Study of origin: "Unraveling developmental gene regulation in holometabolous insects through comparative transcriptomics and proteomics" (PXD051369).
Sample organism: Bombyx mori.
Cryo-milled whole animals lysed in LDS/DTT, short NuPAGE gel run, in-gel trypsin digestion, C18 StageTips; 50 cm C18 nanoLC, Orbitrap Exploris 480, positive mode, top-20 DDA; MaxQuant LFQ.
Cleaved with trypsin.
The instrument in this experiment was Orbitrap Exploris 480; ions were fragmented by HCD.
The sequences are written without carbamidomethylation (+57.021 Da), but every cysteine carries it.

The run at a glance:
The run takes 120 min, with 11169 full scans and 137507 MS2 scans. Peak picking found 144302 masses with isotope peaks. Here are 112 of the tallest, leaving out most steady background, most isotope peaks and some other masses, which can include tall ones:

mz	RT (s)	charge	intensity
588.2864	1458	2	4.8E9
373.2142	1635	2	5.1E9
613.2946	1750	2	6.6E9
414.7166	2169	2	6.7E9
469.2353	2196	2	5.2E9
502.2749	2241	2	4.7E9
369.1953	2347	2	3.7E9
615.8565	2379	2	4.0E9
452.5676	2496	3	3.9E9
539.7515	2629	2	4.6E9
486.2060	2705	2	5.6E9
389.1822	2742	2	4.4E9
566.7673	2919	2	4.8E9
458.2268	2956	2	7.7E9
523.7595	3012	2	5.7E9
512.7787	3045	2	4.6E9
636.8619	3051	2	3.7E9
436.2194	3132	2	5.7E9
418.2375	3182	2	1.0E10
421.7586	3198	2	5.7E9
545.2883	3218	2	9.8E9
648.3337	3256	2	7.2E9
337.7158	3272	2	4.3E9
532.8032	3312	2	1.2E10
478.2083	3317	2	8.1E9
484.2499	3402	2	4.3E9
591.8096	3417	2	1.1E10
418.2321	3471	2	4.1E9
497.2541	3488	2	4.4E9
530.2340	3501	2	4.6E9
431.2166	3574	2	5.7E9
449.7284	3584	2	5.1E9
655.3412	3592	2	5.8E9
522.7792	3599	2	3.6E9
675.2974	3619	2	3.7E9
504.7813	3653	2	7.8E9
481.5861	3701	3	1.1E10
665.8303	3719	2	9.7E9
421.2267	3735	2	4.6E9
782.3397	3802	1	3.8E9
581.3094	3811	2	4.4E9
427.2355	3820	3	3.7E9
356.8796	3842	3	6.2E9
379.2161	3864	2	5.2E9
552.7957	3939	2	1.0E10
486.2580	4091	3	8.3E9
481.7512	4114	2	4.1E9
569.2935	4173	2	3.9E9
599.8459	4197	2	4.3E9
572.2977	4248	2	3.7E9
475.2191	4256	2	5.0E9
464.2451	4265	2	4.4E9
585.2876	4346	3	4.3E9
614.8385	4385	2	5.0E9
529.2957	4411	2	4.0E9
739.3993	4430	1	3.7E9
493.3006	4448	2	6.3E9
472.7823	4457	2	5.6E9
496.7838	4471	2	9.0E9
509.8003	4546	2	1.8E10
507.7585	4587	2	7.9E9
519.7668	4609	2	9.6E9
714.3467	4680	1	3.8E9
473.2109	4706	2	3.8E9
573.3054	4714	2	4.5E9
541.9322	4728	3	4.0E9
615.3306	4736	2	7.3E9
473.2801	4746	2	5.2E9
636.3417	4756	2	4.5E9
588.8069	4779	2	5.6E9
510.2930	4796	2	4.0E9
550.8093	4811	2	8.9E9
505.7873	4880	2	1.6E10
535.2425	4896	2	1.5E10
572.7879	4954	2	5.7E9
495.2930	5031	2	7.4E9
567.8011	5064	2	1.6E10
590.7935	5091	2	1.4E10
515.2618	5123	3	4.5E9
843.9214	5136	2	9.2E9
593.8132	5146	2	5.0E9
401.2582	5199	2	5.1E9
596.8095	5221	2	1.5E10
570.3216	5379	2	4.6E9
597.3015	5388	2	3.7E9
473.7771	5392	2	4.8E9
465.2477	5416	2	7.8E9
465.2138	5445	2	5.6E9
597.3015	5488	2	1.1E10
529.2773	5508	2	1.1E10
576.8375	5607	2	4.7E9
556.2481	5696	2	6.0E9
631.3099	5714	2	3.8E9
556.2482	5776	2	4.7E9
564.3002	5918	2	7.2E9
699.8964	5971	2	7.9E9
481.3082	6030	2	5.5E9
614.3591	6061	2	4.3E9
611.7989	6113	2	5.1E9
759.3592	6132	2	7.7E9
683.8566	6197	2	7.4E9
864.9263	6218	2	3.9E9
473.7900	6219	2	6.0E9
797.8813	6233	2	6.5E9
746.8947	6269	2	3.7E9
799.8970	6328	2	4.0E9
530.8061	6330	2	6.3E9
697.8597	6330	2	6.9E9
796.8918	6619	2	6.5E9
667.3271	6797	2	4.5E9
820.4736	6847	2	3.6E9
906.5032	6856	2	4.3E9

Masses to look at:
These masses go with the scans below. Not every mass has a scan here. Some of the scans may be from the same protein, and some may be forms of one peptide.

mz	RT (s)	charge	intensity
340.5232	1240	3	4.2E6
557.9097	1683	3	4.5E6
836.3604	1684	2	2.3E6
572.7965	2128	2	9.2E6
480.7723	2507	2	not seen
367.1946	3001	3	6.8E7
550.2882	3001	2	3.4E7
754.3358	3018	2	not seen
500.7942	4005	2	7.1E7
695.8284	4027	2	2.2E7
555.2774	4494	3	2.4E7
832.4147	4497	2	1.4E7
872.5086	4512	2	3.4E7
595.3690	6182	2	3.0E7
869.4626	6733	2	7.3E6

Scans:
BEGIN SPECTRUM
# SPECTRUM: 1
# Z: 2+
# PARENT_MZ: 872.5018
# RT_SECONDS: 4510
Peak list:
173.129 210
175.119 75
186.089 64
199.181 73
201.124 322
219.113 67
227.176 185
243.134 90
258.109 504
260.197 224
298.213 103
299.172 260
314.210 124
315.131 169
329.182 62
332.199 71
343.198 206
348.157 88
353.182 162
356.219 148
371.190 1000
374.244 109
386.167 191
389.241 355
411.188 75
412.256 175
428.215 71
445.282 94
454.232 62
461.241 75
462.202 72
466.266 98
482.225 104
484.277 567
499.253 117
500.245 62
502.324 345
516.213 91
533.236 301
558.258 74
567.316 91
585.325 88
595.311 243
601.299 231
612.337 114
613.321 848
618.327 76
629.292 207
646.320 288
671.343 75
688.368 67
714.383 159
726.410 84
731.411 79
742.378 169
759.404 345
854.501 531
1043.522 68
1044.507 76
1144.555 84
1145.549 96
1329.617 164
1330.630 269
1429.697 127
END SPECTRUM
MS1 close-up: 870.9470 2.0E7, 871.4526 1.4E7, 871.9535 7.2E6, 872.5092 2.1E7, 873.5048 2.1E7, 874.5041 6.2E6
Marked peaks: no assignments
Candidate: not identified

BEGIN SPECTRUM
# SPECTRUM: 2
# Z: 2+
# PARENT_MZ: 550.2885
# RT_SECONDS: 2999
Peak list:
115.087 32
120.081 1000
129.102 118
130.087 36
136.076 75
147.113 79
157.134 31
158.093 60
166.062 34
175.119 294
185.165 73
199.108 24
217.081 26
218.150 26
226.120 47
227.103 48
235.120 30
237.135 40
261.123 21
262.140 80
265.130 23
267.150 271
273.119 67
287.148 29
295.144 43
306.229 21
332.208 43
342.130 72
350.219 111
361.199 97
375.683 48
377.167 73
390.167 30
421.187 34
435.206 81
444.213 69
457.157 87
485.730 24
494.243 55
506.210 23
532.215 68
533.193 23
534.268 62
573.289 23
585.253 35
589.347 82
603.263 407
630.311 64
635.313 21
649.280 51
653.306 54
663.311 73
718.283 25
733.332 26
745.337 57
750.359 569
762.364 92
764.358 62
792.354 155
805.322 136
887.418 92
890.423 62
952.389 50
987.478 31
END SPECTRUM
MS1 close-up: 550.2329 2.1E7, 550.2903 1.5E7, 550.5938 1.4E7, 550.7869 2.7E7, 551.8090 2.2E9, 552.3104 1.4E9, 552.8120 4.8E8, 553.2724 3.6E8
Marked peaks:
* 136.076 = imm(Y)
* 158.093 = y1-NH3
* 175.119 = y1
* 185.165 = a2
* 332.208 = b3-H2O
* 350.219 = b3
* 361.199 = y2
* 375.683 = y5^2+
* 390.167 = int PYE
* 435.206 = y6-H2O^2+
* 444.213 = y6^2+
* 653.306 = y4
* 733.332 = y5-NH3
* 750.359 = y5
* 887.418 = y6
Candidate: IVHPYEWR [secure]
From: GOLD domain-containing protein (A0A8R2AEY6)
Probably mixed in: FFSDPEDDK [z=2] - y1 147.113, y2 262.140, b2 295.144, y3 377.167, y4 506.210, y5 603.263, y7 805.322, y8 952.389

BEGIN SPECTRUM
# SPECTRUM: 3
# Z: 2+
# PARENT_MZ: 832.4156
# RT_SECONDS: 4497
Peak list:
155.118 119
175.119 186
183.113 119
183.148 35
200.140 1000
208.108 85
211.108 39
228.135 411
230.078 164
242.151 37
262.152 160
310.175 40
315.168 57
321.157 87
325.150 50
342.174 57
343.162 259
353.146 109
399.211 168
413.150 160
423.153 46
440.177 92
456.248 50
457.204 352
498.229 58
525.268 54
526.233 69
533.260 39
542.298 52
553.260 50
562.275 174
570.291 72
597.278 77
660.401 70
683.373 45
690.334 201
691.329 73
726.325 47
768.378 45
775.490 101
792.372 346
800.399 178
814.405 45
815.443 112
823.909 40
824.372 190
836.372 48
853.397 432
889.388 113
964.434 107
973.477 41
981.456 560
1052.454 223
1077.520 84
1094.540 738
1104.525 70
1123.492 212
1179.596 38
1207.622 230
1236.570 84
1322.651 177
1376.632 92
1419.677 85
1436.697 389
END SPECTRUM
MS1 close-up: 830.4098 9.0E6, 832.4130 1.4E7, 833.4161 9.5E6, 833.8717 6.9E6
Marked peaks:
* 175.119 = y1
* 200.140 = a2
* 211.108 = b2-NH3
* 228.135 = b2
* 230.078 = int ND
* 242.151 = int LQ
* 262.152 = y2
* 325.150 = b3-NH3
* 342.174 = b3
* 343.162 = int IND
* 399.211 = y3
* 440.177 = b4-NH3
* 456.248 = int INDI
* 457.204 = b4
* 542.298 = a5
* 553.260 = b5-NH3
* 562.275 = y4
* 570.291 = b5
* 683.373 = b6
* 690.334 = y5
* 823.909 = precursor-NH3^2+
* 836.372 = y6-NH3
* 853.397 = y6
* 964.434 = y7-NH3
* 981.456 = y7
* 1077.520 = y8-NH3
* 1094.540 = y8
* 1207.622 = y9
* 1322.651 = y10
* 1419.677 = y11-NH3
* 1436.697 = y11
Candidate: NINDILQYQYHSR [secure]
From: GOLD domain-containing protein (A0A8R2AEY6)
Probably mixed in: QPGM(ox)LAYYEVCYR [z=2] - y4 597.278, y5 726.325, y6 889.388, y7 1052.454, y8 1123.492, y9 1236.570

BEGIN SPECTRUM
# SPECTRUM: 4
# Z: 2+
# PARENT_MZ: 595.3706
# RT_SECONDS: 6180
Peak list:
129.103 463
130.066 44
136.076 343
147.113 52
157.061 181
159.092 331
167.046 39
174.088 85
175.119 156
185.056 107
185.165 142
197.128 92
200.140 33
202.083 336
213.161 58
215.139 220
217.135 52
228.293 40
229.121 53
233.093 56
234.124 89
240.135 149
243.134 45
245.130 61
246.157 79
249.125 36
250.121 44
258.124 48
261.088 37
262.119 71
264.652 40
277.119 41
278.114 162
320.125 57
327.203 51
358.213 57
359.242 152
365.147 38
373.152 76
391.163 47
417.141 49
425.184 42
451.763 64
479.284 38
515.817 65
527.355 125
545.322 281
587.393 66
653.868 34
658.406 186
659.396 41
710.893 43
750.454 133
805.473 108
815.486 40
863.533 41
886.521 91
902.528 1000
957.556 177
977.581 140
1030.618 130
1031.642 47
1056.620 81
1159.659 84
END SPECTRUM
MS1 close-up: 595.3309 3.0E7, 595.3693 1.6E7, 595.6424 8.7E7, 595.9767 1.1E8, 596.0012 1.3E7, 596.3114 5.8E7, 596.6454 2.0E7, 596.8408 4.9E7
Marked peaks:
* 136.076 = imm(Y)
* 175.119 = y1
* 185.165 = a2
* 213.161 = b2
* 327.203 = b3
* 587.393 = y5
* 750.454 = y6
* 863.533 = y7
* 902.528 = b8
* 977.581 = y8
Candidate: LVNLYLSVIR [probable]
From: GOLD domain-containing protein (A0A8R2AEY6)
Probably mixed in: ELLDAWVAACKPLGLK [z=3] - y1 147.113, b2 243.134, y5 527.355, y7 815.486, y8 886.521, y9 957.556, y10 1056.620

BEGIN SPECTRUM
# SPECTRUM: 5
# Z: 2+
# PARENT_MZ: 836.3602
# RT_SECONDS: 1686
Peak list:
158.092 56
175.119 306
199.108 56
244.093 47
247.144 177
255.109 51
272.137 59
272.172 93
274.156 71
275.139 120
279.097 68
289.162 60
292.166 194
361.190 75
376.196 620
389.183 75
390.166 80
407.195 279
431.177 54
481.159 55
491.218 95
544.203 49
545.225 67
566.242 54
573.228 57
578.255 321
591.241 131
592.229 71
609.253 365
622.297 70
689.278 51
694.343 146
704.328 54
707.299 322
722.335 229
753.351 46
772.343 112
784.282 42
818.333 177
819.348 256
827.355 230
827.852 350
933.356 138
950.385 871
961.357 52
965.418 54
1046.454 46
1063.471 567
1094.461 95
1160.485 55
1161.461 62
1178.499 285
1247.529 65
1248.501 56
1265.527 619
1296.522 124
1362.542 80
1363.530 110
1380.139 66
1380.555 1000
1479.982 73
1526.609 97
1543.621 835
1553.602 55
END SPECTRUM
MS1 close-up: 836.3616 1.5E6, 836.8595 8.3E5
Marked peaks:
* 158.092 = y1-NH3
* 175.119 = y1
* 244.093 = int NE
* 272.137 = y2-NH3
* 274.156 = b2-H2O
* 275.139 = b2-NH3
* 279.097 = int YD
* 289.162 = y2
* 292.166 = b2
* 376.196 = y3
* 389.183 = b3-H2O
* 390.166 = b3-NH3
* 407.195 = b3
* 431.177 = int DSDI
* 481.159 = int YDSD
* 491.218 = y4
* 578.255 = y5
* 592.229 = b5-NH3
* 609.253 = b5
* 689.278 = y6-H2O
* 694.343 = a6
* 704.328 = b6-H2O
* 707.299 = y6
* 722.335 = b6
* 818.333 = y7-H2O
* 819.348 = b7-NH3
* 827.355 = precursor-H2O^2+
* 827.852 = precursor-NH3^2+
* 933.356 = y8-NH3
* 950.385 = y8
* 965.418 = b8
* 1046.454 = y9-NH3
* 1063.471 = y9
* 1094.461 = b9
* 1160.485 = y10-H2O
* 1161.461 = y10-NH3
* 1178.499 = y10
* 1247.529 = y11-H2O
* 1248.501 = y11-NH3
* 1265.527 = y11
* 1296.522 = b11
* 1362.542 = y12-H2O
* 1363.530 = y12-NH3
* 1380.555 = y12
* 1526.609 = y13-NH3
* 1543.621 = y13
Candidate: KYDSDINEESDSNR [secure]
From: Kinesin light chain (A0A8R2R4F0)

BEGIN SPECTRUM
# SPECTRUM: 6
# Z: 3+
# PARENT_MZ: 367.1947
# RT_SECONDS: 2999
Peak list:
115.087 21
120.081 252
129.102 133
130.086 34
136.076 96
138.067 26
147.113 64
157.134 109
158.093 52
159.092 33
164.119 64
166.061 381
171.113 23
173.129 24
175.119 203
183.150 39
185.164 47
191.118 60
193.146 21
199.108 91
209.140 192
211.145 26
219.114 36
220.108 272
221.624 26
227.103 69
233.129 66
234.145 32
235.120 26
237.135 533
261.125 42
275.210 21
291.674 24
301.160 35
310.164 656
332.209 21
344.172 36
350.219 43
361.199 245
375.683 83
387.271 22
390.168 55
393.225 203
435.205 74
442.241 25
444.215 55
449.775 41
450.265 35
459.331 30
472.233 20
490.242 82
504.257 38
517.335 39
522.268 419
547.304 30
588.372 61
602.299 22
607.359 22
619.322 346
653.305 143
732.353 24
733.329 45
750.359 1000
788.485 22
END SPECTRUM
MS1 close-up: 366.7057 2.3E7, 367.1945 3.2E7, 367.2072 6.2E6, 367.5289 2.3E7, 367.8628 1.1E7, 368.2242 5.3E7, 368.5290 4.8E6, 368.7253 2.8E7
The same neutral mass as scan 2, at another charge and at about the same time. Recurring here: that scan's b3, y1, y2, y4, y5, y5^2+ and y6^2+.
Marked peaks:
* 136.076 = imm(Y)
* 158.093 = y1-NH3
* 159.092 = imm(W)
* 175.119 = y1
* 185.164 = a2
* 332.209 = b3-H2O
* 344.172 = y2-NH3
* 350.219 = b3
* 361.199 = y2
* 375.683 = y5^2+
* 390.168 = int PYE
* 435.205 = y6-H2O^2+
* 444.215 = y6^2+
* 472.233 = y3-H2O
* 490.242 = y3
* 653.305 = y4
* 732.353 = y5-H2O
* 733.329 = y5-NH3
* 750.359 = y5
Candidate: IVHPYEWR [secure]
From: GOLD domain-containing protein (A0A8R2AEY6)

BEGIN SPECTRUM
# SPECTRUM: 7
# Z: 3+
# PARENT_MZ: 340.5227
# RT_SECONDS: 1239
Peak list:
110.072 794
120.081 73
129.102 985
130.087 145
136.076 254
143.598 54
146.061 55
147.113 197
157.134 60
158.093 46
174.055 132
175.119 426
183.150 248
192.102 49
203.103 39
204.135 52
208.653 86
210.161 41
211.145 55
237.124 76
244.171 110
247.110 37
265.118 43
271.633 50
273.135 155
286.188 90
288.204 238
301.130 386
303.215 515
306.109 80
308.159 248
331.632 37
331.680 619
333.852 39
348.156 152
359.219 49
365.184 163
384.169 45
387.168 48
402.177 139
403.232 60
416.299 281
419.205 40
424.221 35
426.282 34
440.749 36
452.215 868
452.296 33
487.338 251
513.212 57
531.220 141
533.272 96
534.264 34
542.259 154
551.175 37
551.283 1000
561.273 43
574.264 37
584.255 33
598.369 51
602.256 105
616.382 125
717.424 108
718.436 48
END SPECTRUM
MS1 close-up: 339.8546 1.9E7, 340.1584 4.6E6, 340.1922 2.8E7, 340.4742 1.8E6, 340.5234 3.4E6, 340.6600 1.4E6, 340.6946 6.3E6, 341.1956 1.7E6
Marked peaks: no assignments
Candidate: no confident match
Seems to contain ions of: HYTEAIKR [z=3] - y1 175.119, b2 301.130, y2 303.215, b3 402.177, y3 416.299, y4 487.338, b4 531.220, b5 602.256, y5 616.382, y6 717.424

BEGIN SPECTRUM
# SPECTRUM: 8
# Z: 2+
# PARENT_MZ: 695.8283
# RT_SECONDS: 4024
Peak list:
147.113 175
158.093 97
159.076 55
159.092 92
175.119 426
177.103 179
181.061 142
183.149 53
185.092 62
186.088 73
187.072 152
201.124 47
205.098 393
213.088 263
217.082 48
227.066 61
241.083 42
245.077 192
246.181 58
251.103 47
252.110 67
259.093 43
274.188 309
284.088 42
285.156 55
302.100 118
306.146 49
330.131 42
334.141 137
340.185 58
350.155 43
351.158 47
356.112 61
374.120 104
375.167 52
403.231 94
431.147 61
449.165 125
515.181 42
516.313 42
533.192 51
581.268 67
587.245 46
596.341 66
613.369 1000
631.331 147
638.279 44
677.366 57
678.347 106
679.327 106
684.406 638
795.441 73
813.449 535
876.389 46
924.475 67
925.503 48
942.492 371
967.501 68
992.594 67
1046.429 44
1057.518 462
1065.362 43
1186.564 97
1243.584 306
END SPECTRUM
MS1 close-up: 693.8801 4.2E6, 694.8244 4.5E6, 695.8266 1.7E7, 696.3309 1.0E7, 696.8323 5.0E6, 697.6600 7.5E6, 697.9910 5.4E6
Marked peaks:
* 158.093 = y1-NH3
* 159.076 = int GE-CO
* 175.119 = y1
* 177.103 = a2
* 187.072 = int GE
* 205.098 = b2
* 217.082 = int ED-CO
* 227.066 = int ED-H2O
* 241.083 = int EE-H2O
* 245.077 = int ED
* 259.093 = int EE
* 274.188 = y2
* 284.088 = int GED-H2O
* 302.100 = int GED
* 306.146 = a3
* 330.131 = int EEA
* 334.141 = b3
* 340.185 = int PIE
* 356.112 = int EDE-H2O
* 374.120 = int EDE
* 403.231 = y3
* 449.165 = b4
* 516.313 = y4
* 596.341 = y5-NH3
* 613.369 = y5
* 684.406 = y6
* 795.441 = y7-H2O
* 813.449 = y7
* 924.475 = y8-H2O
* 942.492 = y8
* 1057.518 = y9
* 1186.564 = y10
* 1243.584 = y11
Candidate: FGEDEEAPIEVR [secure]
From: Seminal fluid protein HACP044 (101741350, A0A8R1WKD0)

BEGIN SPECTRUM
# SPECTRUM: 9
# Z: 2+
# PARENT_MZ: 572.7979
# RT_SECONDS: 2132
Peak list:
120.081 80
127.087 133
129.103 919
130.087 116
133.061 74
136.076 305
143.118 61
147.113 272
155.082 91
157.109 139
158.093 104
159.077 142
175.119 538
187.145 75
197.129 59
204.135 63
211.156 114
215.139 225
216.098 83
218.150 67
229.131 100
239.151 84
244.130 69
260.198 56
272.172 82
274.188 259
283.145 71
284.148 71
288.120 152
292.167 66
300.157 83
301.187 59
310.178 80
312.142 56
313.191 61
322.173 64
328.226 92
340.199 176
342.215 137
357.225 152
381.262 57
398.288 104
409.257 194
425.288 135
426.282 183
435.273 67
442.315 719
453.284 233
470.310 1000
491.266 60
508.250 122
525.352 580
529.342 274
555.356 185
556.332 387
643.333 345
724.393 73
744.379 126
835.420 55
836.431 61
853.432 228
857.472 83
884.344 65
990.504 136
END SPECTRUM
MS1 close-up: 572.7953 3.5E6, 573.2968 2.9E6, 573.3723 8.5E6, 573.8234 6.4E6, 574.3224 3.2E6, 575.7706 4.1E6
Marked peaks:
* 129.103 = y1-H2O
* 130.087 = y1-NH3
* 136.076 = imm(Y)
* 147.113 = y1
* 292.167 = b2
* 310.178 = y2
* 491.266 = y8^2+
* 724.393 = y6
* 835.420 = b7
* 853.432 = y7
Candidate: YKEAETLYK [favoured]
From: Kinesin light chain (A0A8R2R4F0), if the peptide is right

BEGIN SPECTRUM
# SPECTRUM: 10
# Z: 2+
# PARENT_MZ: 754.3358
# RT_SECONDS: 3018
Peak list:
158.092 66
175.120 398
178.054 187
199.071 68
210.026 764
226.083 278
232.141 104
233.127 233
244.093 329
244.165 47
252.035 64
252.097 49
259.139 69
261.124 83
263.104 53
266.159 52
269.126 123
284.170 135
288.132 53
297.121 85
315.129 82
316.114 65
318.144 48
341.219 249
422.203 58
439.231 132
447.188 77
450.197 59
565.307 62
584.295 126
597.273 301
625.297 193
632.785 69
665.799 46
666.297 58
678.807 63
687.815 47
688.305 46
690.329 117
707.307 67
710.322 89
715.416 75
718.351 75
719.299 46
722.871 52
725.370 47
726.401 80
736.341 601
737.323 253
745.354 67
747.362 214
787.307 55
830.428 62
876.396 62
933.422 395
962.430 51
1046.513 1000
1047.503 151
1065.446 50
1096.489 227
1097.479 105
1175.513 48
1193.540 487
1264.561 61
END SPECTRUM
Marked peaks:
* 226.083 = b2-H2O
* 244.093 = b2
* 266.159 = y2-H2O
* 284.170 = y2
* 297.121 = b3-H2O
* 315.129 = b3
* 318.144 = int PYG
* 447.188 = int PYGE
* 584.295 = y5
* 597.273 = y10^2+
* 632.785 = y11^2+
* 747.362 = y6
* 876.396 = y7
* 933.422 = y8
* 1096.489 = y9
* 1175.513 = y10-H2O
* 1193.540 = y10
* 1264.561 = y11
Candidate: ENAPYGEYGGWHK [secure]
From: Kinesin light chain (A0A8R2R4F0)

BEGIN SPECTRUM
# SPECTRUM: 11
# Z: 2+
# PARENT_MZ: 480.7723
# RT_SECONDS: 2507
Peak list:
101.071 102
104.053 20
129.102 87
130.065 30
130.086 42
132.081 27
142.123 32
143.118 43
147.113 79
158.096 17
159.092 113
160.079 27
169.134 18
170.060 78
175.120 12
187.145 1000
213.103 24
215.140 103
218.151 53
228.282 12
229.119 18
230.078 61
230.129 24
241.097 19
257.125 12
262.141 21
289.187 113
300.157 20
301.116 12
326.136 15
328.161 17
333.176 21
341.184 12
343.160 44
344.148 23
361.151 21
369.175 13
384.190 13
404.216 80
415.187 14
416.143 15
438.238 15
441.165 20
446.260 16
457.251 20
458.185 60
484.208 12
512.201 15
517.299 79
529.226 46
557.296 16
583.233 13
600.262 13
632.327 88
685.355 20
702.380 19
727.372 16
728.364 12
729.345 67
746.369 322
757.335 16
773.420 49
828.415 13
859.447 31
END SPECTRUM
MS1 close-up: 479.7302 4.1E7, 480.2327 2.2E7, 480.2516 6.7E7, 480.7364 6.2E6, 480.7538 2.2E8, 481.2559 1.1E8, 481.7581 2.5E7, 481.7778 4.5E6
Marked peaks:
* 129.102 = y1-H2O
* 130.086 = y1-NH3
* 147.113 = y1
* 218.151 = y2
* 333.176 = y3
* 404.216 = y4
* 517.299 = y5
* 632.327 = y6
Candidate: VTKDLADAK [probable]
From: Coiled-coil domain-containing protein 40 (A0A8R2R5F9)

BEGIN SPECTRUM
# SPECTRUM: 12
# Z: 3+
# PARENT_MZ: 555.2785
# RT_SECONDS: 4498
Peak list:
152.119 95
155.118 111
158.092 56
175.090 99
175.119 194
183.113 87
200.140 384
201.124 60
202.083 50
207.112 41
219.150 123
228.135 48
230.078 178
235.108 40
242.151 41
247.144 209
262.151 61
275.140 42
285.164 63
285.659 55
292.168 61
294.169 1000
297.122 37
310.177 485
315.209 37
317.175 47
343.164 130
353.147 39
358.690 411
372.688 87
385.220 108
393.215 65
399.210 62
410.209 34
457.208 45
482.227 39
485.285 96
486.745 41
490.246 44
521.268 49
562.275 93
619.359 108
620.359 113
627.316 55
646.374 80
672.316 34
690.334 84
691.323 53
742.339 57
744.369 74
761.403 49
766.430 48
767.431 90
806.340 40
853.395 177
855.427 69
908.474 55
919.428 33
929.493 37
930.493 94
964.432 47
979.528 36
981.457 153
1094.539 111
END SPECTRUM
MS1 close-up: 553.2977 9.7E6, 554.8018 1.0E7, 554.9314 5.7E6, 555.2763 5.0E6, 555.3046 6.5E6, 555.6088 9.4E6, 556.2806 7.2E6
Same neutral mass as scan 3, in a different charge state and at about the same time. Shared peaks include scan 3's y1, y2, y3, y4, y5, y6, y7 and y8.
Marked peaks:
* 158.092 = y1-NH3
* 175.119 = y1
* 200.140 = a2
* 228.135 = b2
* 262.151 = y2
* 343.164 = int IND
* 399.210 = y3
* 457.208 = b4
* 482.227 = y7-H2O^2+
* 562.275 = y4
* 672.316 = y5-H2O
* 690.334 = y5
* 853.395 = y6
* 964.432 = y7-NH3
* 981.457 = y7
* 1094.539 = y8
Candidate: NINDILQYQYHSR [secure]
From: GOLD domain-containing protein (A0A8R2AEY6)

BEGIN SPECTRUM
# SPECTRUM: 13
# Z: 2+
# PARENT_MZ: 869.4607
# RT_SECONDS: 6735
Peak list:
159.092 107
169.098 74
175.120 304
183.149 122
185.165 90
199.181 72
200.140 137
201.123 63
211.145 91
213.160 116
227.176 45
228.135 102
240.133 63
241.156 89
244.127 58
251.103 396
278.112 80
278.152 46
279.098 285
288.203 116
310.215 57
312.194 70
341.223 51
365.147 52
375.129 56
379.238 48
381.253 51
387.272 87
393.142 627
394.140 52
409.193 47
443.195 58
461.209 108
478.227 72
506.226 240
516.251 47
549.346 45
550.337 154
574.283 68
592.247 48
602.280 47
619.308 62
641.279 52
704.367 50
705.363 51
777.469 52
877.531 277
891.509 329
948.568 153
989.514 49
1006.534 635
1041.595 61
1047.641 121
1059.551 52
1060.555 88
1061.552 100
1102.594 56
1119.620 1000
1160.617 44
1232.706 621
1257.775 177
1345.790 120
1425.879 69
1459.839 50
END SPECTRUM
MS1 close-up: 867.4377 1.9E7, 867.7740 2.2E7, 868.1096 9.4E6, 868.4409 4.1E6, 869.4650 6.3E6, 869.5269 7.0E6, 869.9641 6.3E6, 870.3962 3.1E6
Marked peaks:
* 175.120 = y1
* 185.165 = int VL-CO
* 199.181 = int LL-CO
* 200.140 = int NL-CO
* 213.160 = int VL
* 227.176 = int LL
* 228.135 = int NL
* 251.103 = a2
* 278.112 = int YN
* 279.098 = b2
* 288.203 = y2
* 365.147 = a3
* 375.129 = b3-H2O
* 387.272 = y3
* 393.142 = b3
* 506.226 = b4
* 550.337 = y4
* 602.280 = b5-NH3
* 619.308 = b5
* 777.469 = y6
* 891.509 = y7
* 989.514 = y8-NH3
* 1006.534 = y8
* 1102.594 = y9-NH3
* 1119.620 = y9
* 1232.706 = y10
* 1345.790 = y11
* 1459.839 = y12
Candidate: DYNLLLDNNIYVLR [secure]
From: GOLD domain-containing protein (A0A8R2AEY6)

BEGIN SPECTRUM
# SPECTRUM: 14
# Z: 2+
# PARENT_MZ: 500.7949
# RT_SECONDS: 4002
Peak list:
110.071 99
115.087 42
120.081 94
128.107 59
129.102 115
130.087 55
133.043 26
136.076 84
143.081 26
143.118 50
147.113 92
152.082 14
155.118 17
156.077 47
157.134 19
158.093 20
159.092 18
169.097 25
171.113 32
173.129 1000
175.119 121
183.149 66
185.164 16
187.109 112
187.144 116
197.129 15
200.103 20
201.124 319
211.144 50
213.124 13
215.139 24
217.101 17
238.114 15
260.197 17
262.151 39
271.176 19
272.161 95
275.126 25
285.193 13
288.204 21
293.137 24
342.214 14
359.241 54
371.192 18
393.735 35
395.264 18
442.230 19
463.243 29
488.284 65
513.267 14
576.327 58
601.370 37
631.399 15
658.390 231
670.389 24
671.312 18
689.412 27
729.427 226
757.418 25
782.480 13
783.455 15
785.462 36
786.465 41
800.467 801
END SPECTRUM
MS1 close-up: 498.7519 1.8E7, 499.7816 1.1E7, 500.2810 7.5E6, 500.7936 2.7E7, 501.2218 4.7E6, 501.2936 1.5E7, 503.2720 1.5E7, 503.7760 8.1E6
Marked peaks:
* 115.087 = int AA-CO
* 143.081 = int AA
* 143.118 = int VA-CO
* 158.093 = y1-NH3
* 171.113 = int VA
* 173.129 = a2
* 175.119 = y1
* 200.103 = int AAG
* 201.124 = b2
* 271.176 = y2-NH3
* 272.161 = b3
* 288.204 = y2
* 342.214 = y3-NH3
* 359.241 = y3
* 371.192 = int AGLE
* 488.284 = y4
* 601.370 = y5
* 658.390 = y6
* 729.427 = y7
* 800.467 = y8
Candidate: TVAAGLEALR [secure]
From: Kinesin light chain (A0A8R2R4F0)

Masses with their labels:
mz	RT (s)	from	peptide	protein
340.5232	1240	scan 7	unassigned	-
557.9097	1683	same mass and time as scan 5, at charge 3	KYDSDINEESDSNR	Kinesin light chain (A0A8R2R4F0)
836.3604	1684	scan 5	KYDSDINEESDSNR	Kinesin light chain (A0A8R2R4F0)
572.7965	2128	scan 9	YKEAETLYK (uncertain)	Kinesin light chain (A0A8R2R4F0), if the peptide is right
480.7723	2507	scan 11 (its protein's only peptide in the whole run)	VTKDLADAK	Coiled-coil domain-containing protein 40 (A0A8R2R5F9) (rests on one peptide)
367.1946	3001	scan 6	IVHPYEWR	GOLD domain-containing protein (A0A8R2AEY6)
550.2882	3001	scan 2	IVHPYEWR	GOLD domain-containing protein (A0A8R2AEY6)
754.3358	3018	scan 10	ENAPYGEYGGWHK	Kinesin light chain (A0A8R2R4F0)
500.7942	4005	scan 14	TVAAGLEALR	Kinesin light chain (A0A8R2R4F0)
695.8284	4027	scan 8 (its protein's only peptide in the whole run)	FGEDEEAPIEVR	Seminal fluid protein HACP044 (A0A8R1WKD0) (rests on one peptide)
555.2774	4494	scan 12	NINDILQYQYHSR	GOLD domain-containing protein (A0A8R2AEY6)
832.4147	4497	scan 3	NINDILQYQYHSR	GOLD domain-containing protein (A0A8R2AEY6)
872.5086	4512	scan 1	unassigned	-
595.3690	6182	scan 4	LVNLYLSVIR	GOLD domain-containing protein (A0A8R2AEY6)
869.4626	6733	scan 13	DYNLLLDNNIYVLR	GOLD domain-containing protein (A0A8R2AEY6)

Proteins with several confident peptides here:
- Scans 2, 3, 4, 6, 12 and 13: 4 peptides of GOLD domain-containing protein (A0A8R2AEY6). These scans cover residues 106-113, 143-152, 183-195 and 201-214 of its 249 residues.
- Scans 5, 10 and 14: 3 peptides of Kinesin light chain (A0A8R2R4F0). These scans cover residues 33-42, 150-163 and 444-456 of its 562 residues. Scan 9 may belong here too.